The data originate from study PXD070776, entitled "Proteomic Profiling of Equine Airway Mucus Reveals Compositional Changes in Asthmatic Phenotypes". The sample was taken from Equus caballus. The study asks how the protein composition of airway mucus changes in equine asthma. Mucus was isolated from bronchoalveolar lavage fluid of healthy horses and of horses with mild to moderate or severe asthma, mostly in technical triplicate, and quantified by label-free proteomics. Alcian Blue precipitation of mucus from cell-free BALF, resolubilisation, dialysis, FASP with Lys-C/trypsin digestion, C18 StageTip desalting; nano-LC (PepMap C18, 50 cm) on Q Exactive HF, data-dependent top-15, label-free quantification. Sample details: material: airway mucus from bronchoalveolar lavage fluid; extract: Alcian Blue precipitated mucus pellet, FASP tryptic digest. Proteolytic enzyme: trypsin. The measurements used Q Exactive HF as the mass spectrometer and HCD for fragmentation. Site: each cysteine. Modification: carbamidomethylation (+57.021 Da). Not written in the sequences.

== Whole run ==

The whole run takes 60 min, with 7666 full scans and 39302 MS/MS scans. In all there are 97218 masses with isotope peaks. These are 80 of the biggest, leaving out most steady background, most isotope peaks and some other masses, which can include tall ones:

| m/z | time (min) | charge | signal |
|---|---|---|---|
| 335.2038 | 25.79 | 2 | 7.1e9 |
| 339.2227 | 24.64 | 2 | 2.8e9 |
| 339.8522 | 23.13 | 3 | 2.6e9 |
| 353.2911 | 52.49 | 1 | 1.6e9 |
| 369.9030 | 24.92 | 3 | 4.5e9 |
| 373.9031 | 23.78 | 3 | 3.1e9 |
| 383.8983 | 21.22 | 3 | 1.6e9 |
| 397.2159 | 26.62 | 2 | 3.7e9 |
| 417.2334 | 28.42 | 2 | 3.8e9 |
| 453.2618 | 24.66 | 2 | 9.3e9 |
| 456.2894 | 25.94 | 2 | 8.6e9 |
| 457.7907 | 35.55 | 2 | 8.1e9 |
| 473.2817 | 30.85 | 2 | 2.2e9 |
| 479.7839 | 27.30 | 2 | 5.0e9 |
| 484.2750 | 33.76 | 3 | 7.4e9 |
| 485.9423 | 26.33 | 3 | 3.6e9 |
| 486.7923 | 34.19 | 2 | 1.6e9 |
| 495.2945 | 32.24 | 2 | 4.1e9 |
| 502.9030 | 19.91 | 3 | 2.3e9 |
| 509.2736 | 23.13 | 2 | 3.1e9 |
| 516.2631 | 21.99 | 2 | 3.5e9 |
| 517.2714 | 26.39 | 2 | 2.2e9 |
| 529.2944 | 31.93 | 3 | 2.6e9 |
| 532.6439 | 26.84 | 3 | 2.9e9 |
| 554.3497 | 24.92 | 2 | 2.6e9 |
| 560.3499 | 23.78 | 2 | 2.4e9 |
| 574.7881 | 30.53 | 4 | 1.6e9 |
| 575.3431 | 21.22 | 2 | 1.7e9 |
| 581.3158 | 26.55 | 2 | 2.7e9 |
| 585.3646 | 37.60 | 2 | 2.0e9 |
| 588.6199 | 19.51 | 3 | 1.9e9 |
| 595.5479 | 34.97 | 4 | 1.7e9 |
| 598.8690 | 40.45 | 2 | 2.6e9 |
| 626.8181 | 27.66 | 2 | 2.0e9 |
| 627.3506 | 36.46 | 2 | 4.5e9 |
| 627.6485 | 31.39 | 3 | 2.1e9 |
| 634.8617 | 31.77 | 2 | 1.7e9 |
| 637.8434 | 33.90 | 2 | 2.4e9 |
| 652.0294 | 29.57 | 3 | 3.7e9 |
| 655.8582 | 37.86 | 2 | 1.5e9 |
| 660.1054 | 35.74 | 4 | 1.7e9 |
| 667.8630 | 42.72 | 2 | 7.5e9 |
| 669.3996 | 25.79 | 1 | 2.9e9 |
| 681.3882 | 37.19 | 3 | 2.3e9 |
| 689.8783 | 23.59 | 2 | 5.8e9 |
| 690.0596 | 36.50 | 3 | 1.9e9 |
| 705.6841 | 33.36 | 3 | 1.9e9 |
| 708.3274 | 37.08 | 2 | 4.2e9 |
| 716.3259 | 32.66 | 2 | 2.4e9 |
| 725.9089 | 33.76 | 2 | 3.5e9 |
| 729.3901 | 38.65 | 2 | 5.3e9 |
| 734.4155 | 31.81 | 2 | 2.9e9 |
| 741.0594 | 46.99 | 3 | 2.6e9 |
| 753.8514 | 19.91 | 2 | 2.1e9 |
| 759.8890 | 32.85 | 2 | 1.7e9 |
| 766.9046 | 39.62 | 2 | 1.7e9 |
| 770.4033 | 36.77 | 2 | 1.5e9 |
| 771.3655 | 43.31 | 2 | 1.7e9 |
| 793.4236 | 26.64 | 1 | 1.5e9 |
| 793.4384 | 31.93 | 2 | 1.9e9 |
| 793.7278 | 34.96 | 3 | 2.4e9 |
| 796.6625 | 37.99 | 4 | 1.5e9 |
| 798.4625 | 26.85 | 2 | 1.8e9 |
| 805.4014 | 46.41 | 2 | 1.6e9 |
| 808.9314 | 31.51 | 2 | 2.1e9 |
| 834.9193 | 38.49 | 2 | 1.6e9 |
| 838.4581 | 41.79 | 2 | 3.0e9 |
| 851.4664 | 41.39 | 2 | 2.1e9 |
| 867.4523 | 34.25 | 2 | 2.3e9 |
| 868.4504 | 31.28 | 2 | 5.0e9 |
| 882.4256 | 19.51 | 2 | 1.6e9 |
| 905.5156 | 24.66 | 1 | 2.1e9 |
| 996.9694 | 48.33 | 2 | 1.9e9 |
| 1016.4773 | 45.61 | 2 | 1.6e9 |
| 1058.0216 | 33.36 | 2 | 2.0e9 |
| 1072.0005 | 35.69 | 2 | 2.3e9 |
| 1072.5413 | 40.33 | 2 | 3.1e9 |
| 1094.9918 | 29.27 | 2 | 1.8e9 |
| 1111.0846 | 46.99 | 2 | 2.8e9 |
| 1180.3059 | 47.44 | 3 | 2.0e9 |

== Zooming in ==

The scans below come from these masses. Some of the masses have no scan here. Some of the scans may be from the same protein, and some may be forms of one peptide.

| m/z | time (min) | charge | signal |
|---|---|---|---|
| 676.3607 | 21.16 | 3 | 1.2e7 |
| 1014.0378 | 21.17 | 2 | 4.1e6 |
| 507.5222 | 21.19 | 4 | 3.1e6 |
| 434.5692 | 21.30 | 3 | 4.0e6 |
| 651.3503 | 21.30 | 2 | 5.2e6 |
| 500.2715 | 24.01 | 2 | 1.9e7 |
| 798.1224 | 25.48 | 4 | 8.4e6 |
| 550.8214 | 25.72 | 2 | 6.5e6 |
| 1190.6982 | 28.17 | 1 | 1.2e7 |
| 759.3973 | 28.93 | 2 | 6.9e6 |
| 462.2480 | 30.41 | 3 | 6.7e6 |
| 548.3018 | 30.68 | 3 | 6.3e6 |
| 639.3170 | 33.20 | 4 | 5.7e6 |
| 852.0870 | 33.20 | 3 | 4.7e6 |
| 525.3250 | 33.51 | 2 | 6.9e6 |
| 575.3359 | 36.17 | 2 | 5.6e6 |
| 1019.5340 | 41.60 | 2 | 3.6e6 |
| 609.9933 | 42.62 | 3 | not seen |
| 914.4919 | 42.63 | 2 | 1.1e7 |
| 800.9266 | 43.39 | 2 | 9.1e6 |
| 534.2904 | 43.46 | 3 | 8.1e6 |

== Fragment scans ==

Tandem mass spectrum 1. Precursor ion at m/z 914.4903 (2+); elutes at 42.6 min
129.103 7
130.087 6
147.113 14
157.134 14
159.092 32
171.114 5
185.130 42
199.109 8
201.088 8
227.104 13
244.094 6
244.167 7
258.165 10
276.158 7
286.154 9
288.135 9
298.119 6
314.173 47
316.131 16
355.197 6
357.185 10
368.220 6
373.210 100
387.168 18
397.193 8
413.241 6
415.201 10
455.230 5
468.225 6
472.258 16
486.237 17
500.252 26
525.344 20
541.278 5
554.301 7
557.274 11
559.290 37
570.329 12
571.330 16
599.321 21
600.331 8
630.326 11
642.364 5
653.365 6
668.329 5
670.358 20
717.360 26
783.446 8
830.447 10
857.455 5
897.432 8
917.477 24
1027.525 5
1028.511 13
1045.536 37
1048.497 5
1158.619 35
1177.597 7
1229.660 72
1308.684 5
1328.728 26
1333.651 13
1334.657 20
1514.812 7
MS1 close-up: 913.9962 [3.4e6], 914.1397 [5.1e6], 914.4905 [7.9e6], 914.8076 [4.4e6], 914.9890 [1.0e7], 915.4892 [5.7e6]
Marked peaks: 147.113 (y1); 276.158 (y2); 373.210 (y3); 559.290 (y4); 630.326 (y5); 717.360 (y6); 830.447 (y7); 917.477 (y8); 1045.536 (y9); 1158.619 (y10); 1229.660 (y11); 1328.728 (y12); 1514.812 (y13); 185.130 (b2); 314.173 (b3); 500.252 (b4); 599.321 (b5); 670.358 (b6); 783.446 (b7); 129.103 (y1-H2O); 130.087 (y1-NH3); 355.197 (y3-H2O); 541.278 (y4-H2O); 1027.525 (y9-H2O); 1028.511 (y9-NH3); 157.134 (a2); 472.258 (a4); 571.330 (a5); 642.364 (a6); 171.114 (internal-VA); 199.109 (internal-PE-CO); 201.088 (internal-AE); 227.104 (internal-PE); 286.154 (internal-WV); 288.135 (internal-EW-CO); 298.119 (internal-EW-H2O); 316.131 (internal-EW); 387.168 (internal-AEW); 415.201 (internal-EWV); 486.237 (internal-AEWV); 159.092 (imm. W)
Candidate sequences:
- LAEWVAIQSISAWPEK	confident
From: Cytosolic non-specific dipeptidase (CNDP2, F7B5P1)

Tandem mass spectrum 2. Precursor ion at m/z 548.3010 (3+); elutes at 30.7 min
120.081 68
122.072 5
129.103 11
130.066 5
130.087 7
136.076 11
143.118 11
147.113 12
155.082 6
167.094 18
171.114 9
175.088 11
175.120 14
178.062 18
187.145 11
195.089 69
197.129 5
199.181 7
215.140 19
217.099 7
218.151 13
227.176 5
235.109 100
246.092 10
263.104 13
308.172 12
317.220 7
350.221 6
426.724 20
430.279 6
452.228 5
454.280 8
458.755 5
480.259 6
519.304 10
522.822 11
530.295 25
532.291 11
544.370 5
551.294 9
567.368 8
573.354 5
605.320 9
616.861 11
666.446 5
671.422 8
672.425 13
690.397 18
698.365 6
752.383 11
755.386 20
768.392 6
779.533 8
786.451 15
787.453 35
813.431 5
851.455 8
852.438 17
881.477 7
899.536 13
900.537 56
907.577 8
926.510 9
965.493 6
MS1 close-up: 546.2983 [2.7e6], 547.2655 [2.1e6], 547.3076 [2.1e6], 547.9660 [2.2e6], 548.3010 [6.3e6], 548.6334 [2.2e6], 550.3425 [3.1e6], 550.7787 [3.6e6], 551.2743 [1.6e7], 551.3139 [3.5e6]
Marked peaks: 147.113 (y1); 218.151 (y2); 317.220 (y3); 454.280 (y4); 567.368 (y5); 907.577 (y8); 522.822 (y9^2); 616.861 (y11^2); 690.397 (y12^2); 263.104 (b2); 129.103 (y1-H2O); 130.087 (y1-NH3); 235.109 (a2); 308.172 (internal-HVA); 350.221 (internal-VLH); 480.259 (internal-THQL); 120.081 (imm. F)
Candidate sequences:
- DFFSTHQLVLHVAK at M+1	confident
From: Peptidyl arginine deiminase 4 (PADI4, A0A5F5PY95)

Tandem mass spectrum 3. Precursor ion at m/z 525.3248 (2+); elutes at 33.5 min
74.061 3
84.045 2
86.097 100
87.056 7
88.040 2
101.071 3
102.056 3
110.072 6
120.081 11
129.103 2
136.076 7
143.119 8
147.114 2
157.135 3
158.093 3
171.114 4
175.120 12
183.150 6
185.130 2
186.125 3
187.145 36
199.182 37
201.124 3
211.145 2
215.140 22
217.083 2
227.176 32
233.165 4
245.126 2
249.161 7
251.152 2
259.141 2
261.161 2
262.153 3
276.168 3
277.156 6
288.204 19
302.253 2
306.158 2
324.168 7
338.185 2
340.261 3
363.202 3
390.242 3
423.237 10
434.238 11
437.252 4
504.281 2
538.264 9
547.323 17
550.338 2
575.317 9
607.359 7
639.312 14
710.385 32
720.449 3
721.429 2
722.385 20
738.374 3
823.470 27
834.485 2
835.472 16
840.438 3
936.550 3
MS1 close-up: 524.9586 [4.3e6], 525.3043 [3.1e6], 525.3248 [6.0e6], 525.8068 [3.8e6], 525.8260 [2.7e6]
Marked peaks: 175.120 (y1); 262.153 (y2); 363.202 (y3); 434.238 (y4); 547.323 (y5); 710.385 (y6); 823.470 (y7); 936.550 (y8); 227.176 (b2); 340.261 (b3); 158.093 (y1-NH3); 245.126 (y2-NH3); 199.182 (a2); 157.135 (internal-LA-CO); 185.130 (internal-LA); 249.161 (internal-IY-CO); 277.156 (internal-IY); 390.242 (internal-LIY); 74.061 (imm. T); 86.097 (imm. L/I); 136.076 (imm. Y)
Candidate sequences:
- LLIYLATSR	confident
From: Immmunoglobulin lambda light chain variable region (IGL, A0A0A1E513)
Looks chimeric with: VSHLLGINVTDFTR/3 at m/z 524.62, with 276.168 (y2); 324.168 (b3); 423.237 (y3); 437.252 (b4); 538.264 (y4); 550.338 (b5); 607.359 (b6); 639.312 (y5); 720.449 (b7); 834.485 (b8)

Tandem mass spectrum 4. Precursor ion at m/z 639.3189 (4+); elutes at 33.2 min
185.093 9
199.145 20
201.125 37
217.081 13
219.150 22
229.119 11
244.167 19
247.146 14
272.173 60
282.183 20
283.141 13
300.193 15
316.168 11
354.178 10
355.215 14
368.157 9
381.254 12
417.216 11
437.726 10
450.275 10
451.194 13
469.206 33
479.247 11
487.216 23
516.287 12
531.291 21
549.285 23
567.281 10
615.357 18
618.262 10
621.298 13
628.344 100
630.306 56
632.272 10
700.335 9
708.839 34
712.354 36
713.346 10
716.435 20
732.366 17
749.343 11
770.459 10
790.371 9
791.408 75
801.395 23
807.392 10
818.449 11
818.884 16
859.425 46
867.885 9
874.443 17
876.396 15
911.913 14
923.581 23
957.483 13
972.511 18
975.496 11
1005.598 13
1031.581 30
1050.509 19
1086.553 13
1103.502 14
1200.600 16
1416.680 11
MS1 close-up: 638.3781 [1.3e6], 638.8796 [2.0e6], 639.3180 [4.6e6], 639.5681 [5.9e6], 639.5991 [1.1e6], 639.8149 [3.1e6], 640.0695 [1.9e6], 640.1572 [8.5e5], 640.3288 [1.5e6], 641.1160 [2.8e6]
Marked peaks: 355.215 (y3); 549.285 (y5); 712.354 (y6); 859.425 (y7); 972.511 (y8); 1086.553 (y9); 1200.600 (y10); 1416.680 (y12); 708.839 (y12^2); 790.371 (y13^2); 818.884 (y14^2); 876.396 (y15^2); 911.913 (y16^2); 199.145 (b2); 300.193 (b3); 201.125 (y2-NH3); 700.335 (y12-NH3^2); 867.885 (y15-NH3^2); 282.183 (b3-H2O); 381.254 (b4-H2O); 615.357 (b6-H2O)
Candidate sequences:
- VVTVFSVADGYSENNLFYGHHAK	confident
From: WD repeat-containing protein 1 (WDR1, F6Z8W0)

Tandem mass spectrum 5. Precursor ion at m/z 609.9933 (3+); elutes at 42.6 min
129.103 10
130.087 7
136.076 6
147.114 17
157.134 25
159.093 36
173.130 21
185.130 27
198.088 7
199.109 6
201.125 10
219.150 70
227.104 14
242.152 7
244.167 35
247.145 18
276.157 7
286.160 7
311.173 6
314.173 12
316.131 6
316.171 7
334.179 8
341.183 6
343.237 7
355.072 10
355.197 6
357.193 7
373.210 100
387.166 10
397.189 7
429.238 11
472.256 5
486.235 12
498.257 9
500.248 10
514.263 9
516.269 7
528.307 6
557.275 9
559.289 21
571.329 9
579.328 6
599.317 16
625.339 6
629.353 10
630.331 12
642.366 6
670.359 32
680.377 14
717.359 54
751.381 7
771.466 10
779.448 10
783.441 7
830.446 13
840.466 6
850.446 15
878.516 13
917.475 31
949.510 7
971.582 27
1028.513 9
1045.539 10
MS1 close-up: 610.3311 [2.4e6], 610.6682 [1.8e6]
The same neutral mass as scan 1, in a different charge state and at about the same time. Recurring here: scan 1's y2, y3, y4, y5, y6, y7, y8 and y9.
Marked peaks: 147.114 (y1); 276.157 (y2); 373.210 (y3); 559.289 (y4); 630.331 (y5); 717.359 (y6); 830.446 (y7); 917.475 (y8); 1045.539 (y9); 185.130 (b2); 314.173 (b3); 500.248 (b4); 599.317 (b5); 670.359 (b6); 783.441 (b7); 129.103 (y1-H2O); 130.087 (y1-NH3); 355.197 (y3-H2O); 1028.513 (y9-NH3); 514.263 (y9-H2O^2); 157.134 (a2); 472.256 (a4); 571.329 (a5); 642.366 (a6); 173.130 (internal-SI-CO); 199.109 (internal-PE-CO); 201.125 (internal-SI); 227.104 (internal-PE); 242.152 (internal-IQ); 316.131 (internal-EW); 357.193 (internal-WVA); 387.166 (internal-AEW); 486.235 (internal-AEWV); 159.093 (imm. W)
Candidate sequences:
- LAEWVAIQSISAWPEK	probable
From: Cytosolic non-specific dipeptidase (CNDP2, F7B5P1)
Looks chimeric with: FVSISDLLVPK/2 at m/z 609.36, with 244.167 (y2); 247.145 (b2); 334.179 (b3); 343.237 (y3); 771.466 (y7); 971.582 (y9)

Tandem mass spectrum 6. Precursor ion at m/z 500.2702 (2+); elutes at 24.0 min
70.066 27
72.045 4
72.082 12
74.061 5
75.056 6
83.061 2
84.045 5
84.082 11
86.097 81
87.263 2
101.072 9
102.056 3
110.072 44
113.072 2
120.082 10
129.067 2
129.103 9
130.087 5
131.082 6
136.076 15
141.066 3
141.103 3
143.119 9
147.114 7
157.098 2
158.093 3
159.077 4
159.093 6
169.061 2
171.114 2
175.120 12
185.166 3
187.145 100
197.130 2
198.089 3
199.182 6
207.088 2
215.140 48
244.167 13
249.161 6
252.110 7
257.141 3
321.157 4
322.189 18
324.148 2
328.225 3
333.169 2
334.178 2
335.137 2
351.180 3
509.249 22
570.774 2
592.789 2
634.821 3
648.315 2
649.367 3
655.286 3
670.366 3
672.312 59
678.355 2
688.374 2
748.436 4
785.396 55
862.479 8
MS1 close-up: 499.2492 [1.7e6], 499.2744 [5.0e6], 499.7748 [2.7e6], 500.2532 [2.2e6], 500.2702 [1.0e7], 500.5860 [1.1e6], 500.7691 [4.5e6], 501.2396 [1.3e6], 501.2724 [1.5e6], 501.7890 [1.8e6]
Marked peaks: 175.120 (y1); 322.189 (y2); 649.367 (y5); 748.436 (y6); 862.479 (y7); 252.110 (b2); 351.180 (b3); 678.355 (b6); 158.093 (y1-NH3); 333.169 (b3-H2O); 72.082 (imm. V); 86.097 (imm. L/I); 110.072 (imm. H); 120.082 (imm. F)
Candidate sequences:
- HNVVLDFR	possible
From: Interferon-induced, double-stranded RNA-activated protein kinase (EIF2AK2, A0A9L0TLG5), if the peptide is right

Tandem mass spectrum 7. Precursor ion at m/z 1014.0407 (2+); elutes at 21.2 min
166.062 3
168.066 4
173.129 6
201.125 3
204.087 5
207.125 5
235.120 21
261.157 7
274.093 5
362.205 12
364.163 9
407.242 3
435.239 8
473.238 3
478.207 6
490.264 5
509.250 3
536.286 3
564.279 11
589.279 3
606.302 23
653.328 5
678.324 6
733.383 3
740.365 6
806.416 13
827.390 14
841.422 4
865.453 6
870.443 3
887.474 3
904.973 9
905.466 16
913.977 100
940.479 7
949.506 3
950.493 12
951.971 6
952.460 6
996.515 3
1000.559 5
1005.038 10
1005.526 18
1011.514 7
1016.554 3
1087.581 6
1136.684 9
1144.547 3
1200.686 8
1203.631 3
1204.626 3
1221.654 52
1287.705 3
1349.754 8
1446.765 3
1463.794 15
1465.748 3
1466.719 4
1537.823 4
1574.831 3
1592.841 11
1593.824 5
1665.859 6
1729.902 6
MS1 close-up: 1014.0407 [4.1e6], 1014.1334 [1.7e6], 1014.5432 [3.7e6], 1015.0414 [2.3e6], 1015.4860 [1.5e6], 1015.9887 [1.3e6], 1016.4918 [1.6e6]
Marked peaks: 261.157 (y2); 362.205 (y3); 490.264 (y4); 653.328 (y5); 740.365 (y6); 827.390 (y7); 940.479 (y8); 1011.514 (y9); 1221.654 (y11); 1349.754 (y12); 1463.794 (y13); 1592.841 (y14); 1729.902 (y15); 865.453 (y15^2); 913.977 (y16^2); 201.125 (b2); 435.239 (b4); 564.279 (b5); 678.324 (b6); 806.416 (b7); 1016.554 (b9); 1087.581 (b10); 1200.686 (b11); 1287.705 (b12); 1537.823 (b14); 1665.859 (b15); 473.238 (y4-NH3); 1203.631 (y11-H2O); 1204.626 (y11-NH3); 1446.765 (y13-NH3); 1574.831 (y14-H2O); 904.973 (y16-H2O^2); 905.466 (y16-NH3^2); 173.129 (a2); 407.242 (a4); 536.286 (a5); 1005.038 (prec-H2O^2); 1005.526 (prec-NH3^2); 207.125 (internal-PH-CO); 235.120 (internal-PH); 364.163 (internal-PHE); 478.207 (internal-PHEN); 509.250 (internal-HENK); 606.302 (internal-PHENK)
Candidate sequences:
- SLPHENKPLALSSYQTNK	confident
From: Cystatin domain-containing protein (A0A9L0TL07)

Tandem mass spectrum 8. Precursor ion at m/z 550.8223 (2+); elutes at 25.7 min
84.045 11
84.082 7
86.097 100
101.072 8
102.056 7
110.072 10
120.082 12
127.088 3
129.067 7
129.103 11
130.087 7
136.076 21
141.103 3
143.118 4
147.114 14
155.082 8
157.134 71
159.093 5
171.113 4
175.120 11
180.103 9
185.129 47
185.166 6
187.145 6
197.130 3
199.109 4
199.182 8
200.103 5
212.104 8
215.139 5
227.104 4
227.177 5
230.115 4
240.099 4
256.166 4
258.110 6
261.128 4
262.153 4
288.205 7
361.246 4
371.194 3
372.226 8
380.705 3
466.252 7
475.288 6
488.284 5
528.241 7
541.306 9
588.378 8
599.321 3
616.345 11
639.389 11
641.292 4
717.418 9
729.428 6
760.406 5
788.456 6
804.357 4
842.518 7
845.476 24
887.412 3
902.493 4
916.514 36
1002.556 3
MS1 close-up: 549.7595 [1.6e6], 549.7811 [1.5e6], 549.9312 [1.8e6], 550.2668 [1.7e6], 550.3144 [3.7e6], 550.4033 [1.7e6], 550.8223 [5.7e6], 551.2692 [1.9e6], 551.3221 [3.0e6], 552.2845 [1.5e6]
Marked peaks: 147.114 (y1); 361.246 (y3); 475.288 (y4); 588.378 (y5); 717.418 (y6); 788.456 (y7); 845.476 (y8); 916.514 (y9); 185.129 (b2); 256.166 (b3); 129.103 (y1-H2O); 130.087 (y1-NH3); 157.134 (a2); 101.072 (internal-AG-CO); 129.067 (internal-AG); 187.145 (internal-TL-CO); 197.130 (internal-TL-H2O); 200.103 (internal-AGA); 215.139 (internal-TL); 240.099 (internal-GAE-H2O); 258.110 (internal-GAE); 371.194 (internal-GAEL); 84.045 (imm. E-H2O); 84.082 (imm. K-NH3); 86.097 (imm. L/I); 102.056 (imm. E)
Candidate sequences:
- ALAGAELNTLK	confident
From: Sulfhydryl oxidase (QSOX2, F6VJE6)

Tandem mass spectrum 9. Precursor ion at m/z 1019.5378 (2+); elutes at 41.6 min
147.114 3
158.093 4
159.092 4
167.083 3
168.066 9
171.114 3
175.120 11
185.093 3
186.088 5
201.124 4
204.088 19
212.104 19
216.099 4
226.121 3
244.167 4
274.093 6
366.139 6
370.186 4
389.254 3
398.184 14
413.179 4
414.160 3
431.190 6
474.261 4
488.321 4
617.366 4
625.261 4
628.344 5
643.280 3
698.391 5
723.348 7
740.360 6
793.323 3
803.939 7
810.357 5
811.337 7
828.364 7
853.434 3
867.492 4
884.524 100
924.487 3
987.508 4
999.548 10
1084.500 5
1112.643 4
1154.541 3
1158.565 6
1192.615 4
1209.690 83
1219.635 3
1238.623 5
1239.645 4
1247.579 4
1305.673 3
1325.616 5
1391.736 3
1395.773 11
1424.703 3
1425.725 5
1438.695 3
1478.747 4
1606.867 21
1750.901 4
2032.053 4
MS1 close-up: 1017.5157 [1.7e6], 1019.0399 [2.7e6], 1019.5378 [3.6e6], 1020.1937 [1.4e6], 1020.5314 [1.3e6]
Marked peaks: 175.120 (y1); 389.254 (y3); 488.321 (y4); 617.366 (y5); 884.524 (y8); 999.548 (y9); 1112.643 (y10); 1209.690 (y11); 1395.773 (y12); 698.391 (y12^2); 1606.867 (y14); 803.939 (y14^2); 186.088 (b2); 431.190 (b5); 828.364 (b8); 867.492 (y8-NH3); 413.179 (b5-H2O); 414.160 (b5-NH3); 625.261 (b7-NH3); 810.357 (b8-H2O); 811.337 (b8-NH3); 158.093 (a2); 167.083 (internal-SP-H2O); 171.114 (internal-GL); 185.093 (internal-SP); 201.124 (internal-VT); 212.104 (internal-PN); 398.184 (internal-PNW); 723.348 (internal-PNWPLD); 159.092 (imm. W)
Candidate sequences:
- NATGSPNWPLDPGLEVTLR at M+1	confident
From: Peptidyl arginine deiminase 4 (PADI4, A0A5F5PY95)

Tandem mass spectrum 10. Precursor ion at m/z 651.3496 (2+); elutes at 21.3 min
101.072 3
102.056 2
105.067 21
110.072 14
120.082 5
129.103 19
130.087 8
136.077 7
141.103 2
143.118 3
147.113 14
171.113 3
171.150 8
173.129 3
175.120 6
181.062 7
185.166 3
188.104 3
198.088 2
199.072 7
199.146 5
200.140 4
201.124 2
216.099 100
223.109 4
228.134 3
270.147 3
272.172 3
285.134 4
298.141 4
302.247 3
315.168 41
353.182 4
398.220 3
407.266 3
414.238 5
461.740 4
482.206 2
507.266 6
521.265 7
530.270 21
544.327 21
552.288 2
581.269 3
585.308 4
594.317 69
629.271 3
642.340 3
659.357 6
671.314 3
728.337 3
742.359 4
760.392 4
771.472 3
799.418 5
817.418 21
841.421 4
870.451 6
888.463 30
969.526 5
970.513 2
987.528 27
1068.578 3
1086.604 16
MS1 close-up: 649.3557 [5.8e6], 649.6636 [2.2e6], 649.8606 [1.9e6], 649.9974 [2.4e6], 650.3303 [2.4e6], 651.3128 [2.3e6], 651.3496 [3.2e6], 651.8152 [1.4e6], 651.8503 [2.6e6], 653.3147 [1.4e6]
Marked peaks: 147.113 (y1); 407.266 (y3); 544.327 (y4); 659.357 (y5); 760.392 (y6); 817.418 (y7); 888.463 (y8); 987.528 (y9); 1086.604 (y10); 216.099 (b2); 315.168 (b3); 414.238 (b4); 129.103 (y1-H2O); 130.087 (y1-NH3); 799.418 (y7-H2O); 870.451 (y8-H2O); 969.526 (y9-H2O); 970.513 (y9-NH3); 1068.578 (y10-H2O); 198.088 (b2-H2O); 199.072 (b2-NH3); 298.141 (b3-NH3); 188.104 (a2); 642.340 (prec-H2O^2); 143.118 (internal-VA-CO); 171.113 (internal-VA); 171.150 (internal-VV-CO); 199.146 (internal-VV); 200.140 (internal-QV-CO); 228.134 (internal-QV); 285.134 (internal-HF); 398.220 (internal-HFI); 101.072 (imm. Q); 110.072 (imm. H); 120.082 (imm. F)
Candidate sequences:
- SQVVAGTN[+0.9840]HFIK	confident
From: Cystatin domain-containing protein (A0A9L0TL07)

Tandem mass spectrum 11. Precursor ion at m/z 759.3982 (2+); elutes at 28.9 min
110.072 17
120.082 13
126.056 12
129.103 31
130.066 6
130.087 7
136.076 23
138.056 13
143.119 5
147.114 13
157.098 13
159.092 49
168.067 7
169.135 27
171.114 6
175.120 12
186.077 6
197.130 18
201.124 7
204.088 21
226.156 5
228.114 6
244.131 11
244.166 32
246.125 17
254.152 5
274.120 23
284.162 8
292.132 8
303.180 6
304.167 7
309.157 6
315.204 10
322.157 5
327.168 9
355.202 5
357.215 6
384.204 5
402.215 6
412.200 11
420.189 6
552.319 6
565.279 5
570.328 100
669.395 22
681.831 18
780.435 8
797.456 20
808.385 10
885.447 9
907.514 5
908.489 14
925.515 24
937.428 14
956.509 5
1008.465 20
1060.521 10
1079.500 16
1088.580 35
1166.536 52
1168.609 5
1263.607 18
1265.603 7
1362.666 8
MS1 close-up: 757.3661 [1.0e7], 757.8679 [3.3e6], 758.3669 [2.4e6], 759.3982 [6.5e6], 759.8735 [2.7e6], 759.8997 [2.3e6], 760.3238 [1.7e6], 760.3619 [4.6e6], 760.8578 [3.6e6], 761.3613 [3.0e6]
Marked peaks: 175.120 (y1); 925.515 (y9); 1088.580 (y10); 244.131 (b2); 402.215 (b6^2); 1060.521 (b9); 907.514 (y9-H2O); 908.489 (y9-NH3); 412.200 (b3-H2O); 284.162 (internal-VSP); 136.076 (imm. Y); 159.092 (imm. W)
Candidate sequences:
- KN[+0.9840]WYLPAADVSPR	confident
From: Endoplasmic reticulum metallopeptidase 1 (ERMP1, F6ZFR4)

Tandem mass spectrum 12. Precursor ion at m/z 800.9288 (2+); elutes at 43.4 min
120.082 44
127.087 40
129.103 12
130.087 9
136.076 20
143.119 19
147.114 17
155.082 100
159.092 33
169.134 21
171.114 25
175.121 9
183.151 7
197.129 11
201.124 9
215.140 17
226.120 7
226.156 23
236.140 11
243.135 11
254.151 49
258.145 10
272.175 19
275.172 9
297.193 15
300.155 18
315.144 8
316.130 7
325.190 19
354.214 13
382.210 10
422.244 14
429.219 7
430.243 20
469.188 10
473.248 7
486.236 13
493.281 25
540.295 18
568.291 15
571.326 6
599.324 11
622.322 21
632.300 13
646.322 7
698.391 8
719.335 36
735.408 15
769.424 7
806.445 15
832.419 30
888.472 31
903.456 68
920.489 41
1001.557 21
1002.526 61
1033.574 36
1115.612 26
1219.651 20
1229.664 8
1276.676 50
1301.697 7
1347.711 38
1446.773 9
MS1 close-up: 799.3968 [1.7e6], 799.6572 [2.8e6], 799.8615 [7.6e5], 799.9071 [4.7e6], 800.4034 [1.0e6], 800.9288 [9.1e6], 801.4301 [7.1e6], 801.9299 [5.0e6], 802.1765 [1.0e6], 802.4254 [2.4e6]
Marked peaks: 147.114 (y1); 275.172 (y2); 422.244 (y3); 493.281 (y4); 622.322 (y5); 735.408 (y6); 806.445 (y7); 920.489 (y8); 1033.574 (y9); 1219.651 (y10); 1276.676 (y11); 1347.711 (y12); 1446.773 (y13); 155.082 (b2); 254.151 (b3); 325.190 (b4); 382.210 (b5); 568.291 (b6); 129.103 (y1-H2O); 130.087 (y1-NH3); 258.145 (y2-NH3); 903.456 (y8-NH3); 236.140 (b3-H2O); 127.087 (a2); 226.156 (a3); 297.193 (a4); 354.214 (a5); 540.295 (a6); 143.119 (internal-VA-CO); 169.134 (internal-PV-CO); 171.114 (internal-VA); 197.129 (internal-PV); 215.140 (internal-LE-CO); 243.135 (internal-LE); 315.144 (internal-AGW); 120.082 (imm. F); 159.092 (imm. W)
Candidate sequences:
- GPVAGWINALEAFQK	confident
From: Cytosolic non-specific dipeptidase (CNDP2, F7B5P1)

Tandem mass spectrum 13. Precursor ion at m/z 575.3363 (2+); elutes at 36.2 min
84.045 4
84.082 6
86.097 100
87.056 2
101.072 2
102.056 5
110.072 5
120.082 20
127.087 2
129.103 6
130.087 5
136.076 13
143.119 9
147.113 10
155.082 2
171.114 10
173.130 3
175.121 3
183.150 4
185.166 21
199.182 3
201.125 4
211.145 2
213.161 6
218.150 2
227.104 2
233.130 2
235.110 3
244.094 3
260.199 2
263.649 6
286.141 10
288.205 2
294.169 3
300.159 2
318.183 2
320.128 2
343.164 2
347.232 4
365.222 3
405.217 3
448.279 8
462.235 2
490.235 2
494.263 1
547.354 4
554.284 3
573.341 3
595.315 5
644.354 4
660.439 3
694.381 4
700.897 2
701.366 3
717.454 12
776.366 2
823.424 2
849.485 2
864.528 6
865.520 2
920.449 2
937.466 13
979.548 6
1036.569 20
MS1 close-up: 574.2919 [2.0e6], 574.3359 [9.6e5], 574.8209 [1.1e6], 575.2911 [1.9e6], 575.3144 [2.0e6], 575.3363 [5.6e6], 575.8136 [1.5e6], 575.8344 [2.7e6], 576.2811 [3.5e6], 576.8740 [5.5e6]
Marked peaks: 147.113 (y1); 260.199 (y2); 347.232 (y3); 448.279 (y4); 547.354 (y5); 660.439 (y6); 717.454 (y7); 864.528 (y8); 979.548 (y9); 1036.569 (y10); 171.114 (b2); 286.141 (b3); 490.235 (b5); 129.103 (y1-H2O); 130.087 (y1-NH3); 143.119 (a2); 462.235 (a5); 173.130 (internal-VT-CO); 185.166 (internal-LV-CO); 201.125 (internal-VT); 213.161 (internal-LV); 318.183 (internal-FGL); 320.128 (internal-GDF); 84.082 (imm. K-NH3); 86.097 (imm. L/I); 120.082 (imm. F)
Candidate sequences:
- IGDFGLVTSLK	probable
From: Interferon-induced, double-stranded RNA-activated protein kinase (EIF2AK2, A0A9L0TLG5)

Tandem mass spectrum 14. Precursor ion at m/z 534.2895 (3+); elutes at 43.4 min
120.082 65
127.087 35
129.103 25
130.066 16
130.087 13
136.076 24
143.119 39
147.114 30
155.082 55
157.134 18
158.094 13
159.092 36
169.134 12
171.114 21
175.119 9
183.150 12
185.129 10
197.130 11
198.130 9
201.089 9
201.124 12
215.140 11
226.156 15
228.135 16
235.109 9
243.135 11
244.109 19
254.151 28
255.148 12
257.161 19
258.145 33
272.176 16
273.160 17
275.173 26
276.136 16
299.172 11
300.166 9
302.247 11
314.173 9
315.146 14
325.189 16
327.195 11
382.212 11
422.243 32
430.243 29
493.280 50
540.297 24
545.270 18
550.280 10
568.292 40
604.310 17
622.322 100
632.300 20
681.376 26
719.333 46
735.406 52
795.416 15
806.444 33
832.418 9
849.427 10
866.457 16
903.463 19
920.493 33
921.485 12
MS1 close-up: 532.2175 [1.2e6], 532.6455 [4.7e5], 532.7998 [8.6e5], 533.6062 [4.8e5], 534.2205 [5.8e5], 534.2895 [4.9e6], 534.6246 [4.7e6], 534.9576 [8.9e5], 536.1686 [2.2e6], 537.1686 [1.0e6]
Same neutral mass as scan 12, in a different charge state and at about the same time. Recurring here: that scan's y1, y2, y3, y4, y5, y6, y7 and y8.
Marked peaks: 147.114 (y1); 275.173 (y2); 422.243 (y3); 493.280 (y4); 622.322 (y5); 735.406 (y6); 806.444 (y7); 920.493 (y8); 155.082 (b2); 254.151 (b3); 325.189 (b4); 382.212 (b5); 568.292 (b6); 681.376 (b7); 795.416 (b8); 866.457 (b9); 129.103 (y1-H2O); 130.087 (y1-NH3); 257.161 (y2-H2O); 258.145 (y2-NH3); 604.310 (y5-H2O); 903.463 (y8-NH3); 550.280 (b6-H2O); 849.427 (b9-NH3); 127.087 (a2); 226.156 (a3); 540.297 (a6); 143.119 (internal-VA-CO); 157.134 (internal-AL-CO); 169.134 (internal-PV-CO); 171.114 (internal-VA); 185.129 (internal-AL); 197.130 (internal-PV); 201.089 (internal-EA); 215.140 (internal-LE-CO); 228.135 (internal-IN); 243.135 (internal-LE); 244.109 (internal-GW); 276.136 (internal-FQ); 299.172 (internal-INA); 314.173 (internal-ALE); 315.146 (internal-AGW); 120.082 (imm. F); 159.092 (imm. W)
Candidate sequences:
- GPVAGWINALEAFQK	confident
From: Cytosolic non-specific dipeptidase (CNDP2, F7B5P1)

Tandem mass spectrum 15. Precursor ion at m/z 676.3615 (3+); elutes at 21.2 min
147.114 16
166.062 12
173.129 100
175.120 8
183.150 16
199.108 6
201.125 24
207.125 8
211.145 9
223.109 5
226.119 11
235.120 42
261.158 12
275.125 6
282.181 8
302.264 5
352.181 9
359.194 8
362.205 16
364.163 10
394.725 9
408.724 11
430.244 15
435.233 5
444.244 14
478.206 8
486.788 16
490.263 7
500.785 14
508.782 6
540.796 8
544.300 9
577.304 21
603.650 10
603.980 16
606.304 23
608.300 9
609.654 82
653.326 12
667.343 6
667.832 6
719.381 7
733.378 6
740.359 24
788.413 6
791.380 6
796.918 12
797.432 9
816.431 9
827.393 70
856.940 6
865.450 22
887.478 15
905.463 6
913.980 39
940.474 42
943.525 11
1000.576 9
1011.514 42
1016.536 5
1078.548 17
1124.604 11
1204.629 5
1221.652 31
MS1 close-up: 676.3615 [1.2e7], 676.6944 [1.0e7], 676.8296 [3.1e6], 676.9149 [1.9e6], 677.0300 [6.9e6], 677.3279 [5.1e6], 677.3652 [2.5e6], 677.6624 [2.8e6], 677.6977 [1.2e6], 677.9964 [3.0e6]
The same neutral mass as scan 7, at another charge and at about the same time. Recurring here: scan 7's y5, y6, y7, y8, y9, y11, y15^2 and y16^2.
Marked peaks: 147.114 (y1); 261.158 (y2); 362.205 (y3); 490.263 (y4); 653.326 (y5); 740.359 (y6); 827.393 (y7); 940.474 (y8); 1011.514 (y9); 1124.604 (y10); 1221.652 (y11); 796.918 (y14^2); 865.450 (y15^2); 577.304 (y15^3); 913.980 (y16^2); 609.654 (y16^3); 201.125 (b2); 435.233 (b4); 508.782 (b9^2); 544.300 (b10^2); 1204.629 (y11-NH3); 856.940 (y15-NH3^2); 905.463 (y16-NH3^2); 788.413 (b7-H2O); 173.129 (a2); 183.150 (internal-LP-CO); 207.125 (internal-PH-CO); 211.145 (internal-LP); 235.120 (internal-PH); 282.181 (internal-PLA); 359.194 (internal-ALSS); 364.163 (internal-PHE); 478.206 (internal-PHEN); 606.304 (internal-PHENK)
Candidate sequences:
- SLPHENKPLALSSYQTNK	confident
From: Cystatin domain-containing protein (A0A9L0TL07)

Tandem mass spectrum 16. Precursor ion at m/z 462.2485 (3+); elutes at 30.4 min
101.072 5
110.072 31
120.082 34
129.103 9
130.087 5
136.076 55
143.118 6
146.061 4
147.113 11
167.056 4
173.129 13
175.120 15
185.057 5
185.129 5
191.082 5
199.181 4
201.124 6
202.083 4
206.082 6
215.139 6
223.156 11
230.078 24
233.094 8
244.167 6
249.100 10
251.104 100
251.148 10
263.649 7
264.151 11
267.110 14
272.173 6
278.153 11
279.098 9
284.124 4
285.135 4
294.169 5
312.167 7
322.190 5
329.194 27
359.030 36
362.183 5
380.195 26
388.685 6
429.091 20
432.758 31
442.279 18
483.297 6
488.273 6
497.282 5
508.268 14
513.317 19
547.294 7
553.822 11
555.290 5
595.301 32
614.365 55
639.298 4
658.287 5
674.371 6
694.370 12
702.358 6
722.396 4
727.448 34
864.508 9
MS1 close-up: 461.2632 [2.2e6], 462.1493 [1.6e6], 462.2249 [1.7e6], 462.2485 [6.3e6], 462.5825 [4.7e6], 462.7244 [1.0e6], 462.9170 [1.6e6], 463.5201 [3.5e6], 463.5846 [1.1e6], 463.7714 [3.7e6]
Marked peaks: 175.120 (y1); 272.173 (y2); 329.194 (y3); 442.279 (y4); 513.317 (y5); 614.365 (y6); 727.448 (y7); 864.508 (y8); 432.758 (y8^2); 497.282 (y9^2); 553.822 (y10^2); 279.098 (b2); 658.287 (b5); 312.167 (y3-NH3); 488.273 (y9-H2O^2); 251.104 (a2); 185.129 (internal-AI); 215.139 (internal-IT); 249.100 (internal-EH-H2O); 267.110 (internal-EH); 362.183 (internal-LEH-H2O); 380.195 (internal-LEH); 110.072 (imm. H); 136.076 (imm. Y)
Candidate sequences:
- DYLEHITAIGPR	confident
From: Endoplasmic reticulum metallopeptidase 1 (ERMP1, F6ZFR4)

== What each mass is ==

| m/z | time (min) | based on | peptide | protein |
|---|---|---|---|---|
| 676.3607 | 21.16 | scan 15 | SLPHENKPLALSSYQTNK | Cystatin domain-containing protein (A0A9L0TL07) |
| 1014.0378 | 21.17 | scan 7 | SLPHENKPLALSSYQTNK | Cystatin domain-containing protein (A0A9L0TL07) |
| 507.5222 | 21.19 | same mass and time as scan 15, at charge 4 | SLPHENKPLALSSYQTNK | Cystatin domain-containing protein (A0A9L0TL07) |
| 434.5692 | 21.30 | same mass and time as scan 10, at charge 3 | SQVVAGTN[+0.9840]HFIK | Cystatin domain-containing protein (A0A9L0TL07) |
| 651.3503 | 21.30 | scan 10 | SQVVAGTN[+0.9840]HFIK | Cystatin domain-containing protein (A0A9L0TL07) |
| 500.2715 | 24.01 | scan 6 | HNVVLDFR (only a guess) | EIF2AK2, if the peptide is right |
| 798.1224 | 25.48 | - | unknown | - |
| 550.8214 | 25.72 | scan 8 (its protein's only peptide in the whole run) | ALAGAELNTLK | QSOX2 (rests on one peptide) |
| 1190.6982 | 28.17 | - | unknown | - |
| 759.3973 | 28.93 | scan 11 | KN[+0.9840]WYLPAADVSPR | ERMP1 |
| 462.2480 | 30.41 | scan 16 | DYLEHITAIGPR | ERMP1 |
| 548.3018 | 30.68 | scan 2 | DFFSTHQLVLHVAK at M+1 | PADI4 |
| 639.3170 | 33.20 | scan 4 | VVTVFSVADGYSENNLFYGHHAK | WDR1 |
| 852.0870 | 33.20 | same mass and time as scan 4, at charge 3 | VVTVFSVADGYSENNLFYGHHAK | WDR1 |
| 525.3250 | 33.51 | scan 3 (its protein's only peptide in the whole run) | LLIYLATSR | IGL (rests on one peptide) |
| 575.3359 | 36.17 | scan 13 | IGDFGLVTSLK | EIF2AK2 |
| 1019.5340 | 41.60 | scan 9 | NATGSPNWPLDPGLEVTLR at M+1 | PADI4 |
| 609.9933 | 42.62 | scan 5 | LAEWVAIQSISAWPEK | CNDP2 |
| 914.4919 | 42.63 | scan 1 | LAEWVAIQSISAWPEK | CNDP2 |
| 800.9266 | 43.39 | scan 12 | GPVAGWINALEAFQK | CNDP2 |
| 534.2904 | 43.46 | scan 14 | GPVAGWINALEAFQK | CNDP2 |

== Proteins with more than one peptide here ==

- Scans 1, 5, 12 and 14: 2 peptides of Cytosolic non-specific dipeptidase (CNDP2, F7B5P1). These scans cover residues 22-37 and 135-149 of its 475 residues.
- Scans 2 and 9: 2 peptides of Peptidyl arginine deiminase 4 (PADI4, A0A5F5PY95). These scans cover residues 61-79 and 192-205 of its 768 residues.
- Scans 7, 10 and 15: 2 peptides of Cystatin domain-containing protein (A0A9L0TL07). These scans cover residues 162-173 and 189-206 of its 215 residues.
- Scans 11 and 16: 2 peptides of Endoplasmic reticulum metallopeptidase 1 (ERMP1, F6ZFR4). These scans cover residues 105-116 and 754-766 of its 900 residues.